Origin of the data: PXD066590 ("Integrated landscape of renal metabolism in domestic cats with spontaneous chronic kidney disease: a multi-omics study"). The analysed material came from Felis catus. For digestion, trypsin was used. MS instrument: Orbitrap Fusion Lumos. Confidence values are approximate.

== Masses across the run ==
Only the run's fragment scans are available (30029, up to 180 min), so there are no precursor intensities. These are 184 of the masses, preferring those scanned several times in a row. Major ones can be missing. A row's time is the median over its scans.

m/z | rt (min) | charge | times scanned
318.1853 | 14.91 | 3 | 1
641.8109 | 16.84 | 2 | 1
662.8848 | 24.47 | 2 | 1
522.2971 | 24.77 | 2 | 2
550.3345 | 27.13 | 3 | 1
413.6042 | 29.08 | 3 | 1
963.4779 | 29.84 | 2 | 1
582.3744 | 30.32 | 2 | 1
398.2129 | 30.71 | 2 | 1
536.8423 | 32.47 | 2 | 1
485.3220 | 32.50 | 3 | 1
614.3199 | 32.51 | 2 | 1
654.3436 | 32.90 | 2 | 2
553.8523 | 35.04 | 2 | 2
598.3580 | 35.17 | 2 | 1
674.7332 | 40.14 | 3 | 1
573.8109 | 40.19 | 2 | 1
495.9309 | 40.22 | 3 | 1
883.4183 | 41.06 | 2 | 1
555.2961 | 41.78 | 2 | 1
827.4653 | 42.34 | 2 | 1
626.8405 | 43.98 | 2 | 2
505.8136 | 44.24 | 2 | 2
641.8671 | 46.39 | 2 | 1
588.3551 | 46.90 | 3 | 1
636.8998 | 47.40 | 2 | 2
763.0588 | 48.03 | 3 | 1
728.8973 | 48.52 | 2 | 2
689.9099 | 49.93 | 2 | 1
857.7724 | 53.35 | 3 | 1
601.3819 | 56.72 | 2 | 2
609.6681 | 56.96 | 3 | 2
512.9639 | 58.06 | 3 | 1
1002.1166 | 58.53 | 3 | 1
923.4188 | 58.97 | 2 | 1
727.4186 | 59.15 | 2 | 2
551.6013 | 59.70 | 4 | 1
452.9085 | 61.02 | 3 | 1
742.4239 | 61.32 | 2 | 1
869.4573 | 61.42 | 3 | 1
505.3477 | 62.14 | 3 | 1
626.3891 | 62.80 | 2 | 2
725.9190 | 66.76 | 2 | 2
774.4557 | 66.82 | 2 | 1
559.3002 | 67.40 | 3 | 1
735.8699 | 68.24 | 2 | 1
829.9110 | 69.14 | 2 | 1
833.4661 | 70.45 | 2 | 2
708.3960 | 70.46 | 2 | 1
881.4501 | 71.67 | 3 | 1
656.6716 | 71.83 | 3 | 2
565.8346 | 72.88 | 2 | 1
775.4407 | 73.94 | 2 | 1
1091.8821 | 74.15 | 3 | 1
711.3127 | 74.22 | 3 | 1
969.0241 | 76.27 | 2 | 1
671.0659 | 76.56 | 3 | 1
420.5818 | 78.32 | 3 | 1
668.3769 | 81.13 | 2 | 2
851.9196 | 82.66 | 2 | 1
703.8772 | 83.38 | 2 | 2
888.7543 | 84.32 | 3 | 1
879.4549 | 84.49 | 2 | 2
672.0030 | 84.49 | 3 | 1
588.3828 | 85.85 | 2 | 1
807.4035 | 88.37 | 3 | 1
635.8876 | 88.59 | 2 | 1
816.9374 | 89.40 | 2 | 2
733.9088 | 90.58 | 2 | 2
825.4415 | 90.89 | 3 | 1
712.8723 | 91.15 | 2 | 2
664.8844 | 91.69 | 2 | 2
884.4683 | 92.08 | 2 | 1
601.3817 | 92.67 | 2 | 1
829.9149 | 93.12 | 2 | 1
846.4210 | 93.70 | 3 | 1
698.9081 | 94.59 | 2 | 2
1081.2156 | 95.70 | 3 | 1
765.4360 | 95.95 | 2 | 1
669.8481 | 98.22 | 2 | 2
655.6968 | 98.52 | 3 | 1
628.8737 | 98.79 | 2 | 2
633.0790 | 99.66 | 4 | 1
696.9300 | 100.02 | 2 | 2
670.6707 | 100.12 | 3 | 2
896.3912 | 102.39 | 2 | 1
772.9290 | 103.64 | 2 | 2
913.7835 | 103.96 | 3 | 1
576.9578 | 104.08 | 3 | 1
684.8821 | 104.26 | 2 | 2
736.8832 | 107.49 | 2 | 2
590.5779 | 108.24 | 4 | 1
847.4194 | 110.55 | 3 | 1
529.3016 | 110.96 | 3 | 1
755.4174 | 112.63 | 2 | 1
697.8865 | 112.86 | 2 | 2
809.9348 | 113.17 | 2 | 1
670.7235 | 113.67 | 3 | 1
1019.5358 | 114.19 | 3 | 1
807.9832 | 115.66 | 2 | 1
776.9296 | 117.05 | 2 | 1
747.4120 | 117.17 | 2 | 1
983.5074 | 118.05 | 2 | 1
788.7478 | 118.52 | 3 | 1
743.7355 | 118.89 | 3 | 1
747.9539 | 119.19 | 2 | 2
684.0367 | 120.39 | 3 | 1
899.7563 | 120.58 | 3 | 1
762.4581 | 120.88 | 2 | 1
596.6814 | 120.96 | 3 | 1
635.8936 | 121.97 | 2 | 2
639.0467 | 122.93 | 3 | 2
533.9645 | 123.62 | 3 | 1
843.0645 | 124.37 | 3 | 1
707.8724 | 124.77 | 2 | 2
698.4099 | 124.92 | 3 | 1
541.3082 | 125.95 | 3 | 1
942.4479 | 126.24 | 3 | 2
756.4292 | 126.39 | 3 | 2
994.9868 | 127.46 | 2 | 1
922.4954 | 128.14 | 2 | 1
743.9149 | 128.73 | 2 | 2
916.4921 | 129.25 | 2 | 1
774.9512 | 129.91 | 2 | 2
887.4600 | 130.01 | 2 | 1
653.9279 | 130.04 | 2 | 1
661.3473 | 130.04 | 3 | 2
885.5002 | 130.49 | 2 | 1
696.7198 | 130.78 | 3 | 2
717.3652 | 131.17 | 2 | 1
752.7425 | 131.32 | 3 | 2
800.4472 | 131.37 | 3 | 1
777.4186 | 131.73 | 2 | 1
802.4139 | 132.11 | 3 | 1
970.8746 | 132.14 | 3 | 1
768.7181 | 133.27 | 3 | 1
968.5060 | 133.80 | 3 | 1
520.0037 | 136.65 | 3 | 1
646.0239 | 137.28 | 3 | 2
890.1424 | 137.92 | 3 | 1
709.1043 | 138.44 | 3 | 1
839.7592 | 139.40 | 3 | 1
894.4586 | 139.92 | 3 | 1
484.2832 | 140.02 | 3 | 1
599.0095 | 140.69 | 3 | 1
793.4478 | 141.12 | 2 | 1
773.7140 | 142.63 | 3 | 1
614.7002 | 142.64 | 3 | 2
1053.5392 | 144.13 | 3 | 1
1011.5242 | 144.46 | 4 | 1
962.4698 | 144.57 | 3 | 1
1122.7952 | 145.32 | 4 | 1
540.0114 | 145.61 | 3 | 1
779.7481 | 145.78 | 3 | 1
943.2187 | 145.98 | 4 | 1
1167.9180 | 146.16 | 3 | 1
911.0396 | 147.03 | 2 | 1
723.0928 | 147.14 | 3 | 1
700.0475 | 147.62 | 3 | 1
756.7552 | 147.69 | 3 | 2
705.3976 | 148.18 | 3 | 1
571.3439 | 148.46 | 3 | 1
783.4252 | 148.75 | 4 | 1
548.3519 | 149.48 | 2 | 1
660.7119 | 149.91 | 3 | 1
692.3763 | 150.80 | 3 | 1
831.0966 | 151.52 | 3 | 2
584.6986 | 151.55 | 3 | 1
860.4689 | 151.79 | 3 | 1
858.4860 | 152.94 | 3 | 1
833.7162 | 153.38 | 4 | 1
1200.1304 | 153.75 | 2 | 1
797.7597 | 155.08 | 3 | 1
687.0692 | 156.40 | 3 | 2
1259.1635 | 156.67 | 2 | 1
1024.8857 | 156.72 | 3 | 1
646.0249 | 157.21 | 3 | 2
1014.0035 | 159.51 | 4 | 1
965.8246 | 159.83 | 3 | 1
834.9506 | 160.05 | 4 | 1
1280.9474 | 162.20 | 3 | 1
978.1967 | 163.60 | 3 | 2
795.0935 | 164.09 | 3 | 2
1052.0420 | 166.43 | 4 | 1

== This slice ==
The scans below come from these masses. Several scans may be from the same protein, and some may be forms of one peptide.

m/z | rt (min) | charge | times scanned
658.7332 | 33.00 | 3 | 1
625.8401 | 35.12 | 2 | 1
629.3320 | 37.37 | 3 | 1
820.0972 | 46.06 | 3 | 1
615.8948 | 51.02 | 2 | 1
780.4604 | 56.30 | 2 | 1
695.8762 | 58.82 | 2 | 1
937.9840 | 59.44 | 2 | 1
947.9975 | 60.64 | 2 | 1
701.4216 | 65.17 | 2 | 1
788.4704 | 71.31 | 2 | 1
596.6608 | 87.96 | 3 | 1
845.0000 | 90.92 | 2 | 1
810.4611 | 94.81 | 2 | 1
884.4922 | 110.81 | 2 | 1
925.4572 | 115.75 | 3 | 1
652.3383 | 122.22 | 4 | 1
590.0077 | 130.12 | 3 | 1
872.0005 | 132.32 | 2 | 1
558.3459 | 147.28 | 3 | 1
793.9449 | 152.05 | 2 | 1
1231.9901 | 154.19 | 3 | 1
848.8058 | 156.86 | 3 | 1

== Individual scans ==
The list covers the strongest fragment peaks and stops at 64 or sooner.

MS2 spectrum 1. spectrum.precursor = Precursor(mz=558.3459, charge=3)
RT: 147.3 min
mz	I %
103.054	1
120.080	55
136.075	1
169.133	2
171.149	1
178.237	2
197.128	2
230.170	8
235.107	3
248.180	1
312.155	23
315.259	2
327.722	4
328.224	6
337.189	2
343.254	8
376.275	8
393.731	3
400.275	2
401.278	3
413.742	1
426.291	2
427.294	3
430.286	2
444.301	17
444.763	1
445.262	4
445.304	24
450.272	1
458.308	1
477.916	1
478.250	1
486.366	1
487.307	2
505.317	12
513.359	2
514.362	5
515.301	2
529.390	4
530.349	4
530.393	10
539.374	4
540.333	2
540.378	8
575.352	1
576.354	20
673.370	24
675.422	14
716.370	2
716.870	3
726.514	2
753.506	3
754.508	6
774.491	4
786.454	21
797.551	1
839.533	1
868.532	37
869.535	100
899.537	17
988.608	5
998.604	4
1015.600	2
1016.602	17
Peak identities:
* 376.275 = y1
* 505.317 = y2
* 576.354 = y3
* 675.422 = y4
* 774.491 = y5
* 430.286 = b2
* 673.370 = b4
* 786.454 = b5
* 899.537 = b6
* 998.604 = b7
* 487.307 = y2-H2O
* 540.333 = b3-H2O
* 530.349 = a3
* 230.170 = tag ion
Proposed peptides:
#1 (tmt)-SLQDLLVVAEK(tmt)	fairly confident
#2 (tmt)-LSQDLLVVAEK(tmt)	doubtful
Source protein: CCHC-type domain-containing protein (A0ABI7ZV80)

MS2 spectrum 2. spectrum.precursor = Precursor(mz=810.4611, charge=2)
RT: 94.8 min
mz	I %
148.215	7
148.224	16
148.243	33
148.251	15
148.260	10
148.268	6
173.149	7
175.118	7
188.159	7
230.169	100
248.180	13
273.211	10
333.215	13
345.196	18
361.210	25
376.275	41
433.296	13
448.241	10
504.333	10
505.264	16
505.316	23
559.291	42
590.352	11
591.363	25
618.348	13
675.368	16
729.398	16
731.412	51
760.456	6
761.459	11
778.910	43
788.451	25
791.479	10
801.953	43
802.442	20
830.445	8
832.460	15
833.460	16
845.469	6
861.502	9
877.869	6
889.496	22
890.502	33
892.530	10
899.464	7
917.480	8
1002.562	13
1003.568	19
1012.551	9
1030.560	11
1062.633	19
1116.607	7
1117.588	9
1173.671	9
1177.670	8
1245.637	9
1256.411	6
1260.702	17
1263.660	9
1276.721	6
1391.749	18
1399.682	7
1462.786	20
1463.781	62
Peak identities:
* 376.275 = y1
* 505.316 = y2
* 731.412 = y4
* 832.460 = y5
* 1002.562 = y7
* 361.210 = b1
* 448.241 = b2
* 505.264 = b3
* 618.348 = b4
* 675.368 = b5
* 788.451 = b6
* 889.496 = b7
* 333.215 = a1
* 590.352 = a4
* 760.456 = a6
* 861.502 = a7
* 230.169 = tag ion
Proposed peptides:
#1 (tmt)-MSGLGLTPEEK(tmt)	confident
Source protein: Apoptosis inducing factor mitochondria associated 1 (AIFM1, A0ABI7W2A8)

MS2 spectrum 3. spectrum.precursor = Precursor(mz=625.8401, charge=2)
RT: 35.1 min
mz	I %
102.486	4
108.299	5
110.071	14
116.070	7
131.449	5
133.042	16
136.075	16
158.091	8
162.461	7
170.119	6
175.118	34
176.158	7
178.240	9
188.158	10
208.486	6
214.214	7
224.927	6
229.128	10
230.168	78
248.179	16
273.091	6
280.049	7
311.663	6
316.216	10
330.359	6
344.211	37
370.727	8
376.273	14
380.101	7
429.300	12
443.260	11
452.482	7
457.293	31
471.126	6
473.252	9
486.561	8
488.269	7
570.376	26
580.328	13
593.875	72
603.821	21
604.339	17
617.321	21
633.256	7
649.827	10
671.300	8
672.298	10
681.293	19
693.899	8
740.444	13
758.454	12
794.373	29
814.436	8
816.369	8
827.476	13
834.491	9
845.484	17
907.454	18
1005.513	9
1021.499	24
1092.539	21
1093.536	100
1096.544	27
Peak identities:
* 175.118 = y1
* 681.293 = y6
* 794.373 = y7
* 907.454 = y8
* 344.211 = b1
* 457.293 = b2
* 570.376 = b3
* 758.454 = b5
* 845.484 = b6
* 1005.513 = b7
* 158.091 = y1-NH3
* 229.128 = y2-NH3
* 740.444 = b5-H2O
* 827.476 = b6-H2O
* 316.216 = a1
* 429.300 = a2
* 617.321 = precursor-NH3^2+
* 133.042 = immonium C(cam)
* 230.168 = tag ion
Proposed peptides:
#1 (tmt)-NLLSTSC(cam)AR	confident
Source protein: Fumarylacetoacetase (FAH, A0ABI7ZMZ2)

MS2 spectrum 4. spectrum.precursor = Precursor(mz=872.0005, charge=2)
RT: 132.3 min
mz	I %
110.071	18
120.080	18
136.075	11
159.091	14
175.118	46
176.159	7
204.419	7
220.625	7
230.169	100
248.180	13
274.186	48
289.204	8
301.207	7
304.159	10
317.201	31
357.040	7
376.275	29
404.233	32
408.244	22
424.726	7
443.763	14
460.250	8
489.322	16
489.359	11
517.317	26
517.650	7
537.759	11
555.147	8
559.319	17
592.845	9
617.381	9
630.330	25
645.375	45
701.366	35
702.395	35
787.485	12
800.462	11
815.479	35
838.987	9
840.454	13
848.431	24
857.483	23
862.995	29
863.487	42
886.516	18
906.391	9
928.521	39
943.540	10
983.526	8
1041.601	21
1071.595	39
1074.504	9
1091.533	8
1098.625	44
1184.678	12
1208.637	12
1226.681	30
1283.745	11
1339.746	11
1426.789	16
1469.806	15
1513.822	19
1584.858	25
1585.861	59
Peak identities:
* 175.118 = y1
* 274.186 = y2
* 460.250 = y4
* 559.319 = y5
* 800.462 = y7
* 857.483 = y8
* 928.521 = y9
* 1041.601 = y10
* 1098.625 = y11
* 1226.681 = y12
* 1426.789 = y14
* 317.201 = b1
* 404.233 = b2
* 517.317 = b3
* 645.375 = b4
* 702.395 = b5
* 815.479 = b6
* 886.516 = b7
* 943.540 = b8
* 1071.595 = b9
* 1184.678 = b10
* 1283.745 = b11
* 1469.806 = b13
* 840.454 = y8-NH3
* 289.204 = a1
* 489.322 = a3
* 617.381 = a4
* 787.485 = a6
* 862.995 = precursor-H2O^2+
* 863.487 = precursor-NH3^2+
* 230.169 = tag ion
Proposed peptides:
#1 (tmt)-SSLQGLAGQIVGEVR	confident
Source protein: Regulator of microtubule dynamics protein 3 (RMDN3, A0ABI7XJ25)

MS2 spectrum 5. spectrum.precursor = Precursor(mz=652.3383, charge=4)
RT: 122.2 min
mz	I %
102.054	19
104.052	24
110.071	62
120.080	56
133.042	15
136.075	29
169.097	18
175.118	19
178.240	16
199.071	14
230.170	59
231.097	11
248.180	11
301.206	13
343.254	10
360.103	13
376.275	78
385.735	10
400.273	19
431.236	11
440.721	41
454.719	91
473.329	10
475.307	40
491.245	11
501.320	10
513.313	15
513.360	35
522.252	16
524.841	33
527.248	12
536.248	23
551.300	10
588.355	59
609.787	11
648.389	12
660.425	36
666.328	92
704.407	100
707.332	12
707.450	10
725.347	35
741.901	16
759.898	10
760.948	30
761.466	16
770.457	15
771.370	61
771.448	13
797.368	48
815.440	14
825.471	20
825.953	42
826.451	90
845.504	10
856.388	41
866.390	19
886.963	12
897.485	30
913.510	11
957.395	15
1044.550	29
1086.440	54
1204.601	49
Peak identities:
* 376.275 = y1
* 475.307 = y4^2+
* 524.841 = y5^2+
* 704.407 = y8^2+
* 760.948 = y9^2+
* 825.471 = y10^2+
* 301.206 = b1
* 551.300 = b3
* 666.328 = b4
* 797.368 = b5
* 957.395 = b6
* 1086.440 = b7
* 102.054 = immonium E
* 104.052 = immonium M
* 133.042 = immonium C(cam)
* 136.075 = immonium Y
* 230.170 = tag ion
Proposed peptides:
#1 (tmt)-AYSDMC(cam)ELTEEVSEK(tmt)K(tmt)	confident
Source protein: Regulator of microtubule dynamics protein 3 (RMDN3, A0ABI7XJ25)

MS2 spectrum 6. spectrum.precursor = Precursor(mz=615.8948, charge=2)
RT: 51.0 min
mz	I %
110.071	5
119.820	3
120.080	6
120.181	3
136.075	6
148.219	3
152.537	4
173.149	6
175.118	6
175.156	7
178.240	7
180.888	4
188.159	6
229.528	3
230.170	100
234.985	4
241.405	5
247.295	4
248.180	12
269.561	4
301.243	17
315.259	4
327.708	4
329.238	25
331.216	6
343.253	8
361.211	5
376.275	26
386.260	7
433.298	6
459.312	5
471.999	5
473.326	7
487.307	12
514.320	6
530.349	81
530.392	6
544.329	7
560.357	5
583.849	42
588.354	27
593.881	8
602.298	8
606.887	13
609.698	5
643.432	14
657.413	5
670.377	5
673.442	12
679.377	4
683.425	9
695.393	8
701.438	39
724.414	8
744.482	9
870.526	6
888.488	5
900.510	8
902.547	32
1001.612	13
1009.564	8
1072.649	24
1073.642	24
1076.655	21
Peak identities:
* 376.275 = y1
* 433.298 = y2
* 530.349 = y3
* 643.432 = y4
* 744.482 = y5
* 902.547 = y7
* 329.238 = b1
* 386.260 = b2
* 487.307 = b3
* 588.354 = b4
* 701.438 = b5
* 683.425 = b5-H2O
* 301.243 = a1
* 459.312 = a3
* 560.357 = a4
* 673.442 = a5
* 606.887 = precursor-H2O^2+
* 230.170 = tag ion
Proposed peptides:
#1 (tmt)-VGTTLPGK(tmt)	confident
Source protein: 1,4-alpha-glucan-branching enzyme (GBE1, Q6T308)

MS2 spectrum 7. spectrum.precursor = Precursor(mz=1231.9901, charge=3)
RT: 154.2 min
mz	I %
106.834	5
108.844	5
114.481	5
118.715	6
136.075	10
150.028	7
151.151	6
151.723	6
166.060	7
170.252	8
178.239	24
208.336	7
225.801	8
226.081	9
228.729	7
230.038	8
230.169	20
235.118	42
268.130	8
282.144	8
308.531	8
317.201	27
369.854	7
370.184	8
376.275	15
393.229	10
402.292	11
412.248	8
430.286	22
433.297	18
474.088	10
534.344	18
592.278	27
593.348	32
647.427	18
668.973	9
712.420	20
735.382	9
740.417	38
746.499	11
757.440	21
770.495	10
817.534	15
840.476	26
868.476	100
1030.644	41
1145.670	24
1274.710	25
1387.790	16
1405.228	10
Peak identities:
* 376.275 = y1
* 433.297 = y2
* 534.344 = y3
* 647.427 = y4
* 746.499 = y5
* 817.534 = y6
* 1030.644 = y9
* 1145.670 = y10
* 1274.710 = y11
* 1387.790 = y12
* 317.201 = b1
* 430.286 = b2
* 593.348 = b3
* 740.417 = b4
* 868.476 = b5
* 1405.228 = y25-NH3^2+
* 402.292 = a2
* 712.420 = a4
* 840.476 = a5
* 235.118 = internal PH
* 282.144 = internal PPS
* 592.278 = internal PPSFY
* 136.075 = immonium Y
* 230.169 = tag ion
Proposed peptides:
#1 (tmt)-SIYFQPPSFYVSAQDLPHIEN(deam)GGVAVLTGK(tmt)	confident
Source protein: Apoptosis inducing factor mitochondria associated 1 (AIFM1, A0ABI7W2A8)

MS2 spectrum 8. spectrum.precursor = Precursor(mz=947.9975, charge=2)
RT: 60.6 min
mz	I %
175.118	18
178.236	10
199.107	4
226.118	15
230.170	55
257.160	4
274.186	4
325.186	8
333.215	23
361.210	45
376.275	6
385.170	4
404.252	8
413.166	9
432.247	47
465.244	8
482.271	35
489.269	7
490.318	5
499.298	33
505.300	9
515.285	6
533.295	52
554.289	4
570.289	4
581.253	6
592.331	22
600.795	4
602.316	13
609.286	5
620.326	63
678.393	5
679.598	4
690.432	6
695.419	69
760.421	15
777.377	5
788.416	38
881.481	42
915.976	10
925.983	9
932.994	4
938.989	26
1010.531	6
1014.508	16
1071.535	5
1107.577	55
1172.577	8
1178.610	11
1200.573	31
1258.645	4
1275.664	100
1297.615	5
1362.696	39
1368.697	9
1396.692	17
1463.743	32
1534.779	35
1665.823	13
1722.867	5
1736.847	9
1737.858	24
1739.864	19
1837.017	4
Peak identities:
* 175.118 = y1
* 274.186 = y2
* 499.298 = y4
* 695.419 = y6
* 881.481 = y8
* 1010.531 = y9
* 1107.577 = y10
* 554.289 = y10^2+
* 1178.610 = y11
* 1275.664 = y12
* 1362.696 = y13
* 1463.743 = y14
* 1534.779 = y15
* 361.210 = b1
* 432.247 = b2
* 533.295 = b3
* 620.326 = b4
* 788.416 = b6
* 1014.508 = b8
* 1071.535 = b9
* 1200.573 = b10
* 1297.615 = b11
* 1396.692 = b12
* 257.160 = y2-NH3
* 482.271 = y4-NH3
* 678.393 = y6-NH3
* 1258.645 = y12-NH3
* 515.285 = b3-H2O
* 602.316 = b4-H2O
* 333.215 = a1
* 404.252 = a2
* 505.300 = a3
* 592.331 = a4
* 760.421 = a6
* 1172.577 = a10
* 1368.697 = a12
* 938.989 = precursor-H2O^2+
* 226.118 = internal PQ
* 325.186 = internal VPQ
* 413.166 = internal PEGE
* 581.253 = internal PAPEGE
* 609.286 = internal PEGEPV
* 230.170 = tag ion
Proposed peptides:
#1 (tmt)-MATSPAPEGEPVPQVR	confident
Source protein: Apoptosis inducing factor mitochondria associated 1 (AIFM1, A0ABI7W2A8)

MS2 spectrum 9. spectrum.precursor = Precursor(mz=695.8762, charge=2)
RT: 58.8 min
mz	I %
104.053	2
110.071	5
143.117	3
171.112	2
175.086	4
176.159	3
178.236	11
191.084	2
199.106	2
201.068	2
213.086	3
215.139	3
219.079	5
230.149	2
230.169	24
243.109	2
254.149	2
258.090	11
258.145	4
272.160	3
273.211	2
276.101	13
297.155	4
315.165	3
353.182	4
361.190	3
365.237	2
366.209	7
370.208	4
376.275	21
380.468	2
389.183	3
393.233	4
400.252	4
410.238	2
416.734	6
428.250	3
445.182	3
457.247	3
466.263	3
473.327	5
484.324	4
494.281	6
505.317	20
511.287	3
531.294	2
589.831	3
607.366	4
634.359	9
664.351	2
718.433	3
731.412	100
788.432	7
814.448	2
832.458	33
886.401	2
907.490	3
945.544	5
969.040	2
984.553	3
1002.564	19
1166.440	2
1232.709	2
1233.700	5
Against scan 2, this peptide measures about 229.17 Da lighter. Recurring here: that scan's y1, y2, y4, y5 and y7. Moved by the same mass: scan 2's b3 to 276.101, b4 to 389.183.
Peak identities:
* 376.275 = y1
* 505.317 = y2
* 634.359 = y3
* 731.412 = y4
* 832.458 = y5
* 416.734 = y5^2+
* 945.544 = y6
* 1002.564 = y7
* 219.079 = b2
* 276.101 = b3
* 389.183 = b4
* 814.448 = y5-H2O
* 984.553 = y7-H2O
* 201.068 = b2-H2O
* 258.090 = b3-H2O
* 191.084 = a2
* 361.190 = a4
* 143.117 = internal GL-CO
* 171.112 = internal GL
* 199.106 = internal TP
* 215.139 = internal LT
* 254.149 = internal GLT-H2O
* 258.145 = internal SGL
* 272.160 = internal GLT
* 315.165 = internal SGLG
* 104.053 = immonium M
* 230.169 = tag ion
Proposed peptides:
#1 MSGLGLTPEEK(tmt)	confident
Source protein: Apoptosis inducing factor mitochondria associated 1 (AIFM1, A0ABI7W2A8)

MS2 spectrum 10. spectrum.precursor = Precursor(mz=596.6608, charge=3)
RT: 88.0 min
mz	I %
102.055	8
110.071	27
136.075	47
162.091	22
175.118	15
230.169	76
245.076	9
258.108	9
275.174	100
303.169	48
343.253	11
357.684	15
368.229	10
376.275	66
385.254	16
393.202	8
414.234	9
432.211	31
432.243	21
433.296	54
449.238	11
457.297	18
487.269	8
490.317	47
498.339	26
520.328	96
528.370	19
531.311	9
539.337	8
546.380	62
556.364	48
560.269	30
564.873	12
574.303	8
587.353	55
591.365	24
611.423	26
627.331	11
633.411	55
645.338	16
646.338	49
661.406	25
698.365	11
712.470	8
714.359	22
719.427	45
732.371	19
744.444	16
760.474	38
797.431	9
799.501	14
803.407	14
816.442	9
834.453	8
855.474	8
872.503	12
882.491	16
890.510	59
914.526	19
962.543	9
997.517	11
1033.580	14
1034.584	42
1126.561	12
Peak identities:
* 175.118 = y1
* 385.254 = y3
* 498.339 = y4
* 611.423 = y5
* 712.470 = y6
* 799.501 = y7
* 914.526 = y8
* 487.269 = b2
* 574.303 = b3
* 645.338 = b4
* 732.371 = b5
* 803.407 = b6
* 368.229 = y3-NH3
* 627.331 = b4-H2O
* 714.359 = b5-H2O
* 102.055 = immonium E
* 230.169 = tag ion
Proposed peptides:
#1 (tmt)-EQSASAADSTILPLR	leaning
#2 (tmt)-EQSASAADSTLLPLR	doubtful
Source protein: CCHC-type domain-containing protein (A0ABI7ZV80)

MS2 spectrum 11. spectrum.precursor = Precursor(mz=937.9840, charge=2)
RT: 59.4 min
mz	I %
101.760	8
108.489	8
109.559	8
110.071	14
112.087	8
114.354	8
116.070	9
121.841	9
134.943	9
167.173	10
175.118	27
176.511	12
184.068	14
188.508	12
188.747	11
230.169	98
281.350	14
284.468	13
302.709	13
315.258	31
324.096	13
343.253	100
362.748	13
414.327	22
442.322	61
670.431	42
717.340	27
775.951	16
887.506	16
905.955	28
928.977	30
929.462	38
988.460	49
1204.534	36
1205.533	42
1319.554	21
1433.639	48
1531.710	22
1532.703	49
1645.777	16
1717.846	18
Peak identities:
* 175.118 = y1
* 717.340 = y6
* 988.460 = y9
* 1204.534 = y11
* 1319.554 = y12
* 1531.710 = y14
* 343.253 = b1
* 442.322 = b2
* 670.431 = b4
* 315.258 = a1
* 414.327 = a2
* 110.071 = immonium H
* 112.087 = immonium R-NH3
* 230.169 = tag ion
* 1205.533 = y11 iso1
* 1532.703 = y14 iso1
Proposed peptides:
#1 (tmt)-IVLDTDAAEYGGHQR isolated at M+1	confident
Source protein: 1,4-alpha-glucan-branching enzyme (GBE1, Q6T308)

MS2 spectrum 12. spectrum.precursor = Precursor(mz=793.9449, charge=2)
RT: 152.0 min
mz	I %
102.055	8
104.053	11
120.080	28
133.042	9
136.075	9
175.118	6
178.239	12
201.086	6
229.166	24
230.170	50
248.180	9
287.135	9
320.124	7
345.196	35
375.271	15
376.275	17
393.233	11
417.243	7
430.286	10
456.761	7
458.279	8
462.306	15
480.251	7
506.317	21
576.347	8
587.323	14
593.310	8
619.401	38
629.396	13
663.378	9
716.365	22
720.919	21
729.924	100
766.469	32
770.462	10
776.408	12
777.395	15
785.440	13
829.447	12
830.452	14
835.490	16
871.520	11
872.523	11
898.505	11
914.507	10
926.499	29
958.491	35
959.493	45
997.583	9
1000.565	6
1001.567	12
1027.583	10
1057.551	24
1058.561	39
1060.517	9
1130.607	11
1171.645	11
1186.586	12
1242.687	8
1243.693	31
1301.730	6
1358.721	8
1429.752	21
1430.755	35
Peak identities:
* 417.243 = y3
* 629.396 = y5
* 871.520 = y7
* 1000.565 = y8
* 1242.687 = y10
* 345.196 = b1
* 458.279 = b2
* 587.323 = b3
* 716.365 = b4
* 829.447 = b5
* 958.491 = b6
* 1057.551 = b7
* 287.135 = y2-NH3
* 430.286 = a2
* 102.055 = immonium E
* 230.170 = tag ion
* 872.523 = y7 iso1
Proposed peptides:
#1 (tmt)-DLEELEVILRE	confident
Source protein: Regulator of microtubule dynamics protein 3 (RMDN3, A0ABI7XJ25)

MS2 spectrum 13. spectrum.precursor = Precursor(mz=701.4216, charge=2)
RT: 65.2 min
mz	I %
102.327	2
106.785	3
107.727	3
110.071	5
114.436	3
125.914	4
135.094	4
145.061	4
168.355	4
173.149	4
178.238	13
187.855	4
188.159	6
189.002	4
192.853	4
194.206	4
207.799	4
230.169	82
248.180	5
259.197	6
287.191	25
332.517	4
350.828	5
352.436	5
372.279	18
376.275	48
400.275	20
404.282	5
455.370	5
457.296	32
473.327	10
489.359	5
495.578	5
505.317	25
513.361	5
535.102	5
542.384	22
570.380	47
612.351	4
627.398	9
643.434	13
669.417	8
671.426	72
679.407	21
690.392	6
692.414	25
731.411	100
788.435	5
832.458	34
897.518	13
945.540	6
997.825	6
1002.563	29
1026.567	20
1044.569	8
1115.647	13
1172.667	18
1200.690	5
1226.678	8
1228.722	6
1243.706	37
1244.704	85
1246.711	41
Compared with scan 9, this peptide measures about 11.09 Da heavier. Recurring here: that scan's y1, y2, y4, y5, y6 and y7. Shifted by that mass: that scan's b3 to 287.191 (b1 here), b4 to 400.275 (b2 here).
Peak identities:
* 376.275 = y1
* 505.317 = y2
* 731.411 = y4
* 832.458 = y5
* 945.540 = y6
* 1002.563 = y7
* 1115.647 = y8
* 287.191 = b1
* 400.275 = b2
* 457.296 = b3
* 570.380 = b4
* 671.426 = b5
* 897.518 = b7
* 1026.567 = b8
* 259.197 = a1
* 372.279 = a2
* 542.384 = a4
* 643.434 = a5
* 692.414 = precursor-H2O^2+
* 230.169 = tag ion
Proposed peptides:
#1 (tmt)-GLGLTPEEK(tmt)	confident
Source protein: Apoptosis inducing factor mitochondria associated 1 (AIFM1, A0ABI7W2A8)

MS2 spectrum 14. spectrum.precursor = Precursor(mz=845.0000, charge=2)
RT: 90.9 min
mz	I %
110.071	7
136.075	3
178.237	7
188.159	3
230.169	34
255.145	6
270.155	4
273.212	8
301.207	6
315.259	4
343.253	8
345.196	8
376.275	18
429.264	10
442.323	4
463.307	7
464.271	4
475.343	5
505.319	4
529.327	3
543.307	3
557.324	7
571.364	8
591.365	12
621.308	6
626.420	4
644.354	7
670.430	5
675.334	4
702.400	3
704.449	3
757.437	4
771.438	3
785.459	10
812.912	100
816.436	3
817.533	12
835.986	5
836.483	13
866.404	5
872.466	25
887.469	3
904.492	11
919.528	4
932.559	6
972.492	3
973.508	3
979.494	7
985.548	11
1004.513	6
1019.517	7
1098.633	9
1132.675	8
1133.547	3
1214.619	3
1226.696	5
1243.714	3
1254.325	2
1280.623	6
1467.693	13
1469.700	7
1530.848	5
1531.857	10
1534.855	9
Peak identities:
* 376.275 = y1
* 463.307 = y2
* 591.365 = y3
* 704.449 = y4
* 817.533 = y5
* 932.559 = y6
* 1132.675 = y8
* 301.207 = b1
* 429.264 = b2
* 557.324 = b3
* 644.354 = b4
* 757.437 = b5
* 872.466 = b6
* 985.548 = b7
* 1098.633 = b8
* 1226.696 = b9
* 1243.714 = y9-NH3
* 273.212 = a1
* 529.327 = a3
* 835.986 = precursor-H2O^2+
* 836.483 = precursor-NH3^2+
* 230.169 = tag ion
Proposed peptides:
#1 (tmt)-AQQSLDLIQSK(tmt)	confident
Source protein: Ribosome receptor lysine/proline rich domain-containing protein (KTN1, A0ABI7YP03)

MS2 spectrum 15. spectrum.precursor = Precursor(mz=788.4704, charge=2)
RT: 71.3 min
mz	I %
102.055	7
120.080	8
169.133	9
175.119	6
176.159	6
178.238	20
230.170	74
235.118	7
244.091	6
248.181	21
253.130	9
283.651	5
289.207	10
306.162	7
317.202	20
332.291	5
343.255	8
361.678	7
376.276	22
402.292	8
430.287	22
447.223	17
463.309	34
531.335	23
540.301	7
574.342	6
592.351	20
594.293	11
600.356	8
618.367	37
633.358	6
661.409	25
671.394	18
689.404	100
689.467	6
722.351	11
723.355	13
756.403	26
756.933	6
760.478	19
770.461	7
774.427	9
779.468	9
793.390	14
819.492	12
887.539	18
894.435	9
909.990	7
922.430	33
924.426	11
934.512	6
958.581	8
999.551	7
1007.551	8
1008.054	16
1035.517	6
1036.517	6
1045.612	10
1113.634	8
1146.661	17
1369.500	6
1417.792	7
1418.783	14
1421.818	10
Peak identities:
* 376.276 = y1
* 463.309 = y2
* 592.351 = y3
* 887.539 = y6
* 958.581 = y7
* 1045.612 = y8
* 1146.661 = y9
* 317.202 = b1
* 430.287 = b2
* 531.335 = b3
* 618.367 = b4
* 689.404 = b5
* 1113.634 = b9
* 574.342 = y3-H2O
* 600.356 = b4-H2O
* 671.394 = b5-H2O
* 770.461 = b6-H2O
* 289.207 = a1
* 402.292 = a2
* 661.409 = a5
* 779.468 = precursor-H2O^2+
* 102.055 = immonium E
* 230.170 = tag ion
Proposed peptides:
#1 (tmt)-SLTSAVPVESK(tmt)	confident
Source protein: Calpastatin (CAST, A0ABI7WUM1)

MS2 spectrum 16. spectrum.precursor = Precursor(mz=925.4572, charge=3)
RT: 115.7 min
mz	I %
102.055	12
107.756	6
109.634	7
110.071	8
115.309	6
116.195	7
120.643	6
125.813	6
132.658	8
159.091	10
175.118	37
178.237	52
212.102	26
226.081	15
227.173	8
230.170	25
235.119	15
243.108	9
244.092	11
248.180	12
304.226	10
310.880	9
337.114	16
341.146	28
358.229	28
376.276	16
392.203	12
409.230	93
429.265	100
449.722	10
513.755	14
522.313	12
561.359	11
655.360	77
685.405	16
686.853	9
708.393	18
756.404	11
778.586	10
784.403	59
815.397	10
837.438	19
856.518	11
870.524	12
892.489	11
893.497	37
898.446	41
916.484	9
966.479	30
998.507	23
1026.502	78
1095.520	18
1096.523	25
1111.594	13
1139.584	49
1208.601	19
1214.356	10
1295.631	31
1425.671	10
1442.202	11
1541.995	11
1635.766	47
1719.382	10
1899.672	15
Peak identities:
* 175.118 = y1
* 409.230 = y3
* 522.313 = y4
* 708.393 = y5
* 837.438 = y6
* 966.479 = y7
* 1095.520 = y8
* 1208.601 = y9
* 1295.631 = y10
* 1635.766 = y13
* 358.229 = b1
* 429.265 = b2
* 655.360 = b4
* 784.403 = b5
* 898.446 = b6
* 1026.502 = b7
* 1139.584 = b8
* 392.203 = y3-NH3
* 756.404 = a5
* 998.507 = a7
* 1111.594 = a8
* 212.102 = internal PN
* 226.081 = internal EN-H2O
* 235.119 = internal PH
* 243.108 = internal NQ
* 244.092 = internal EN
* 341.146 = internal PNE
* 102.055 = immonium E
* 110.071 = immonium H
* 159.091 = immonium W
* 230.170 = tag ion
Proposed peptides:
#1 (tmt)-QAPEENQLPNESLEEEWIPHR	confident
Source protein: Platelet-activating factor acetylhydrolase (PAFAH2, A0ABI8APY9)

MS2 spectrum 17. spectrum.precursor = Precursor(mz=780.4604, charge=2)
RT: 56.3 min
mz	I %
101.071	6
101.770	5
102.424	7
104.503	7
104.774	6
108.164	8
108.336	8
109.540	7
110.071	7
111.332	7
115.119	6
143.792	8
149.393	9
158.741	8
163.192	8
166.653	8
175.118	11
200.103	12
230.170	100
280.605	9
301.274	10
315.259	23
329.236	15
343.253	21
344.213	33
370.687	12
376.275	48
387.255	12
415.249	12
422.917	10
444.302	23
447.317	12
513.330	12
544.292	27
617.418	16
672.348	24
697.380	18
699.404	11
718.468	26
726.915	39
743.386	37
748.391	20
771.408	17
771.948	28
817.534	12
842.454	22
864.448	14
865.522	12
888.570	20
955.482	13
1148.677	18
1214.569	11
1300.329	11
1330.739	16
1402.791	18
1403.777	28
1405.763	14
Peak identities:
* 376.275 = y1
* 617.418 = y3
* 718.468 = y4
* 817.534 = y5
* 888.570 = y6
* 344.213 = b1
* 415.249 = b2
* 544.292 = b3
* 672.348 = b4
* 743.386 = b5
* 842.454 = b6
* 387.255 = a2
* 771.948 = precursor-NH3^2+
* 101.071 = immonium Q
* 230.170 = tag ion
Proposed peptides:
#1 (tmt)-NAEQAVTQLK(tmt)	confident
Source protein: Ribosome receptor lysine/proline rich domain-containing protein (KTN1, A0ABI7YP03)

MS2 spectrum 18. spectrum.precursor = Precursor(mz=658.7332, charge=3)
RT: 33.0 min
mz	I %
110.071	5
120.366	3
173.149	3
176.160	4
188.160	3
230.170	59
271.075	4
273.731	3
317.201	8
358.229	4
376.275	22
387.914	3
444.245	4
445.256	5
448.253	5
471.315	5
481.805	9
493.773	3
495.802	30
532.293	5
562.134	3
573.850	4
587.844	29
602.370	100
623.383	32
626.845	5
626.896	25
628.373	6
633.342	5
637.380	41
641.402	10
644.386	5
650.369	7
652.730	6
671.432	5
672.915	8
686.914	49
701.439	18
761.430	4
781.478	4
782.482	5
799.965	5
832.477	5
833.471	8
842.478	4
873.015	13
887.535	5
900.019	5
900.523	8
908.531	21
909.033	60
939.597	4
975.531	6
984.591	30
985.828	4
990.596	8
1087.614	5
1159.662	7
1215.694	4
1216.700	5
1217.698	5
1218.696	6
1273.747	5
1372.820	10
Peak identities:
* 376.275 = y1
* 602.370 = y3
* 701.439 = y4
* 887.535 = y6
* 984.591 = y7
* 671.432 = y8^2+
* 317.201 = b1
* 445.256 = b2
* 532.293 = b3
* 633.342 = b4
* 990.596 = b5
* 495.802 = b5^2+
* 587.844 = b7^2+
* 1273.747 = b8
* 637.380 = b8^2+
* 1372.820 = b9
* 686.914 = b9^2+
* 799.965 = b11^2+
* 628.373 = b8-H2O^2+
* 652.730 = precursor-H2O^3+
* 230.170 = tag ion
Proposed peptides:
#1 (tmt)-SQSTK(tmt)PSVVPEK(tmt)	confident
Source protein: Calpastatin (CAST, A0ABI7WUM1)

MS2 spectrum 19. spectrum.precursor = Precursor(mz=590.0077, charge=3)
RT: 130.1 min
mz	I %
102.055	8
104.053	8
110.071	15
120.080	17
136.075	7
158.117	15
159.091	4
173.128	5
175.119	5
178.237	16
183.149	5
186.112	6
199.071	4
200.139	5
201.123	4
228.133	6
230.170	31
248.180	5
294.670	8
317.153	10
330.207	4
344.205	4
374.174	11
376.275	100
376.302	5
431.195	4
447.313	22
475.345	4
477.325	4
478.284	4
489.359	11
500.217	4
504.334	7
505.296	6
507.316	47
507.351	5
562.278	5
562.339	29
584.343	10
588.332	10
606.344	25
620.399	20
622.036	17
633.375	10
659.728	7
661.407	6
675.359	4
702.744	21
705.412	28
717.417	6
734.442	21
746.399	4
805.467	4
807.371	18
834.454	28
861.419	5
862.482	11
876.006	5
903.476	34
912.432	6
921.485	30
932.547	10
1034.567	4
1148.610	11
Peak identities:
* 376.275 = y1
* 507.316 = y2
* 620.399 = y3
* 734.442 = y4
* 505.296 = b2
* 606.344 = b3
* 705.412 = b4
* 834.454 = b5
* 921.485 = b6
* 1034.567 = b7
* 1148.610 = b8
* 717.417 = y4-NH3
* 588.332 = b3-H2O
* 903.476 = b6-H2O
* 173.128 = internal TV-CO
* 200.139 = internal IN-CO
* 201.123 = internal TV
* 228.133 = internal IN
* 102.055 = immonium E
* 104.053 = immonium M
* 120.080 = immonium F
* 230.170 = tag ion
Proposed peptides:
#1 (tmt)-FQTVESINLMK(tmt)	confident
Source protein: Platelet-activating factor acetylhydrolase (PAFAH2, A0ABI8APY9)

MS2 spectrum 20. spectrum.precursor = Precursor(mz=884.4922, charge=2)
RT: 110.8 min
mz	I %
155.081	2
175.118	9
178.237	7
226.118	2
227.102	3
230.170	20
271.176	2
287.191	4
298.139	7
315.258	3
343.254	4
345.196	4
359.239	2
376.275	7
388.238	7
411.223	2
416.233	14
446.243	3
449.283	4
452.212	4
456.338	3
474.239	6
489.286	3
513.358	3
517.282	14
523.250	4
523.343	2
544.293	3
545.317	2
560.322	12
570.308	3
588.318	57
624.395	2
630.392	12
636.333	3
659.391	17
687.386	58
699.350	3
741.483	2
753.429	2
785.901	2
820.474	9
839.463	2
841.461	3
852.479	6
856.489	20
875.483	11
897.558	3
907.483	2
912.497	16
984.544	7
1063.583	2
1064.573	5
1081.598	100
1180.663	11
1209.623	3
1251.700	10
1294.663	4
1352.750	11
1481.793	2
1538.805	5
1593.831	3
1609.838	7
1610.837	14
Peak identities:
* 175.118 = y1
* 359.239 = y3
* 630.392 = y6
* 856.489 = y8
* 984.544 = y10
* 1081.598 = y11
* 1180.663 = y12
* 1251.700 = y13
* 1352.750 = y14
* 1481.793 = y15
* 287.191 = b1
* 416.233 = b2
* 517.282 = b3
* 588.318 = b4
* 687.386 = b5
* 841.461 = b7
* 912.497 = b8
* 1209.623 = b11
* 271.176 = y2-NH3
* 839.463 = y8-NH3
* 1063.583 = y11-H2O
* 1064.573 = y11-NH3
* 570.308 = b4-H2O
* 388.238 = a2
* 489.286 = a3
* 560.322 = a4
* 659.391 = a5
* 875.483 = precursor-H2O^2+
* 155.081 = internal PG
* 226.118 = internal PGA
* 227.102 = internal PE
* 298.139 = internal APE
* 411.223 = internal PEAL
* 452.212 = internal PGAPE
* 523.250 = internal PGAPEA
* 230.170 = tag ion
Proposed peptides:
#1 (tmt)-GETAVPGAPEALSALR	confident
Source protein: Glycerol-3-phosphate phosphatase (PGP, A0ABI7WIH8)

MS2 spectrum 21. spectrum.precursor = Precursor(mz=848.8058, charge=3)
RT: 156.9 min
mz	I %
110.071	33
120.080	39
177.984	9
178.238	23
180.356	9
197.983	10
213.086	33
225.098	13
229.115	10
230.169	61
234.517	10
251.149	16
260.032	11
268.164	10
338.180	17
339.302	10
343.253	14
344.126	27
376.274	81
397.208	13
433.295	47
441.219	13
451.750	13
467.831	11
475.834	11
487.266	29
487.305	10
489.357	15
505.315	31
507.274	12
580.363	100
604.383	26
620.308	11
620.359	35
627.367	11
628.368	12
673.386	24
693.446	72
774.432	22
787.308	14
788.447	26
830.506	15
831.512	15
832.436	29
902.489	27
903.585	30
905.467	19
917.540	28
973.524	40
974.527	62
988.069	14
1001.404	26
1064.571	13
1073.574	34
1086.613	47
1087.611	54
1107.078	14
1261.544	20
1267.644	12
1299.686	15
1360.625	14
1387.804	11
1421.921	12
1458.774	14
Peak identities:
* 376.274 = y1
* 433.295 = y2
* 580.363 = y3
* 693.446 = y4
* 830.506 = y5
* 917.540 = y6
* 343.253 = b1
* 487.305 = b3
* 673.386 = b4
* 774.432 = b5
* 902.489 = b6
* 973.524 = b7
* 1086.613 = b8
* 213.086 = internal PD
* 225.098 = internal SH
* 251.149 = internal HL
* 338.180 = internal SHL
* 344.126 = internal PDM
* 397.208 = internal ALPD
* 110.071 = immonium H
* 120.080 = immonium F
* 230.169 = tag ion
* 831.512 = y5 iso1
* 1087.611 = b8 iso1
Proposed peptides:
#1 (tmt)-ISGWTQALPDMVVSHLFGK(tmt)	confident
Source protein: N-myc downstream-regulated gene 1 protein (NDRG1, A0ABI7WCY6)

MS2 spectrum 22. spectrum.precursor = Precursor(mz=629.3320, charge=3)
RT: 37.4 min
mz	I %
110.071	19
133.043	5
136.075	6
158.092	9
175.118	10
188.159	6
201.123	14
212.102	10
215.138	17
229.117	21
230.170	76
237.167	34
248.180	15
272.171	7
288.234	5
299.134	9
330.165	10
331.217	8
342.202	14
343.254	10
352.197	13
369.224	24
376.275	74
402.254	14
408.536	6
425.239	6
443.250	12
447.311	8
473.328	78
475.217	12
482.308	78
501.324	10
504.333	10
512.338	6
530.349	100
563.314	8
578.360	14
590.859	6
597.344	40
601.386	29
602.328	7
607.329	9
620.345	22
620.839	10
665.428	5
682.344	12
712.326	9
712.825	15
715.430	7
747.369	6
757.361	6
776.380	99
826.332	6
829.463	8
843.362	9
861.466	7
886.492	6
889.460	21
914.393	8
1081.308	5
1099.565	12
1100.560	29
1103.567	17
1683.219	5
Peak identities:
* 376.275 = y1
* 473.328 = y2
* 237.167 = y2^2+
* 530.349 = y3
* 601.386 = y4
* 715.430 = y5
* 886.492 = y7
* 229.117 = b2
* 342.202 = b3
* 443.250 = b4
* 512.338 = y3-H2O
* 425.239 = b4-H2O
* 201.123 = a2
* 299.134 = internal PNS
* 330.165 = internal DIT
* 230.170 = tag ion
Proposed peptides:
#1 LDITPNSGTTGNNAGPK(tmt)	confident
Source protein: N-myc downstream-regulated gene 1 protein (NDRG1, A0ABI7WCY6)

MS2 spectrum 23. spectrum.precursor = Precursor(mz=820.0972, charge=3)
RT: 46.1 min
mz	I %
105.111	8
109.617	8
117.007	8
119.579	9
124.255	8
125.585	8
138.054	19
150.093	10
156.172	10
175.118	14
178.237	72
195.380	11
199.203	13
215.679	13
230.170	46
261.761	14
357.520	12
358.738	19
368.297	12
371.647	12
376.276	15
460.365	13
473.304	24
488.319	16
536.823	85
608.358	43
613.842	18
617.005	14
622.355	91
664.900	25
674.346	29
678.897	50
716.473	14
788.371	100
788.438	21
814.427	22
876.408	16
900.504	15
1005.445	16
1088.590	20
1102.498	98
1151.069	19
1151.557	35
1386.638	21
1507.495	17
Peak identities:
* 175.118 = y1
* 674.346 = y6
* 876.408 = y8
* 1005.445 = y9
* 1102.498 = y10
* 1386.638 = y13
* 716.473 = b2
* 358.738 = b2^2+
* 536.823 = b5^2+
* 622.355 = b7^2+
* 678.897 = b8^2+
* 613.842 = b7-NH3^2+
* 814.427 = precursor-NH3^3+
* 230.170 = tag ion
Proposed peptides:
#1 (tmt)-K(tmt)EIQN(deam)GNLPESDSESVPR	fairly confident
Source protein: Ribosome receptor lysine/proline rich domain-containing protein (KTN1, A0ABI7YP03)

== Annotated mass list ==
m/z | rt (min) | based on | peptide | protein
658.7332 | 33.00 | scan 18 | (tmt)-SQSTK(tmt)PSVVPEK(tmt) | CAST
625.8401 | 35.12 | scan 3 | (tmt)-NLLSTSC(cam)AR | FAH
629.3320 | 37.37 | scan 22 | LDITPNSGTTGNNAGPK(tmt) | NDRG1
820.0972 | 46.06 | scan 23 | (tmt)-K(tmt)EIQN(deam)GNLPESDSESVPR | KTN1
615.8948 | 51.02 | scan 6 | (tmt)-VGTTLPGK(tmt) | GBE1
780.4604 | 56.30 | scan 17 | (tmt)-NAEQAVTQLK(tmt) | KTN1
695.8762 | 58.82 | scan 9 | MSGLGLTPEEK(tmt) | AIFM1
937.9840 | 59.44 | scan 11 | (tmt)-IVLDTDAAEYGGHQR isolated at M+1 | GBE1
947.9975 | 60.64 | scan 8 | (tmt)-MATSPAPEGEPVPQVR | AIFM1
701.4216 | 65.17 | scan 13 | (tmt)-GLGLTPEEK(tmt) | AIFM1
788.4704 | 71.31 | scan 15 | (tmt)-SLTSAVPVESK(tmt) | CAST
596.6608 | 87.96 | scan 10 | (tmt)-EQSASAADSTILPLR (I or L uncertain) | CCHC-type domain-containing protein (A0ABI7ZV80)
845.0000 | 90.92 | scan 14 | (tmt)-AQQSLDLIQSK(tmt) | KTN1
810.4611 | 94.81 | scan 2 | (tmt)-MSGLGLTPEEK(tmt) | AIFM1
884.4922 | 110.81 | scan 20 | (tmt)-GETAVPGAPEALSALR | PGP
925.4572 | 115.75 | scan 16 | (tmt)-QAPEENQLPNESLEEEWIPHR | PAFAH2
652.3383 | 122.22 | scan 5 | (tmt)-AYSDMC(cam)ELTEEVSEK(tmt)K(tmt) | RMDN3
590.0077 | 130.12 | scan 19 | (tmt)-FQTVESINLMK(tmt) | PAFAH2
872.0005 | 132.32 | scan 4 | (tmt)-SSLQGLAGQIVGEVR | RMDN3
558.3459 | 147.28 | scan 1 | (tmt)-SLQDLLVVAEK(tmt) | CCHC-type domain-containing protein (A0ABI7ZV80)
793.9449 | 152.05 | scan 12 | (tmt)-DLEELEVILRE | RMDN3
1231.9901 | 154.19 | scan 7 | (tmt)-SIYFQPPSFYVSAQDLPHIEN(deam)GGVAVLTGK(tmt) | AIFM1
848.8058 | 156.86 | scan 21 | (tmt)-ISGWTQALPDMVVSHLFGK(tmt) | NDRG1

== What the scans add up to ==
- Scans 1 and 10: 2 peptides of CCHC-type domain-containing protein (A0ABI7ZV80). These scans cover residues 232-246 and 453-463 of its 572 residues.
- Scans 2, 7, 8, 9 and 13: 4 peptides of Apoptosis inducing factor mitochondria associated 1 (AIFM1, A0ABI7W2A8). These scans cover residues 116-126, 129-144 and 219-248 of its 630 residues.
- Scans 4, 5 and 12: 3 peptides of Regulator of microtubule dynamics protein 3 (RMDN3, A0ABI7XJ25). These scans cover residues 113-127, 306-321 and 483-493 of its 493 residues.
- Scans 6 and 11: 2 peptides of 1,4-alpha-glucan-branching enzyme (GBE1, Q6T308). These scans cover residues 635-642 and 645-659 of its 699 residues.
- Scans 14, 17 and 23: 3 peptides of Ribosome receptor lysine/proline rich domain-containing protein (KTN1, A0ABI7YP03). These scans cover residues 65-82, 478-487 and 1263-1273 of its 1330 residues.
- Scans 15 and 18: 2 peptides of Calpastatin (CAST, A0ABI7WUM1). These scans cover residues 122-133 and 216-226 of its 799 residues.
- Scans 16 and 19: 2 peptides of Platelet-activating factor acetylhydrolase (PAFAH2, A0ABI8APY9). These scans cover residues 186-206 and 322-332 of its 429 residues.
- Scans 21 and 22: 2 peptides of N-myc downstream-regulated gene 1 protein (NDRG1, A0ABI7WCY6). These scans cover residues 180-198 and 411-427 of its 433 residues.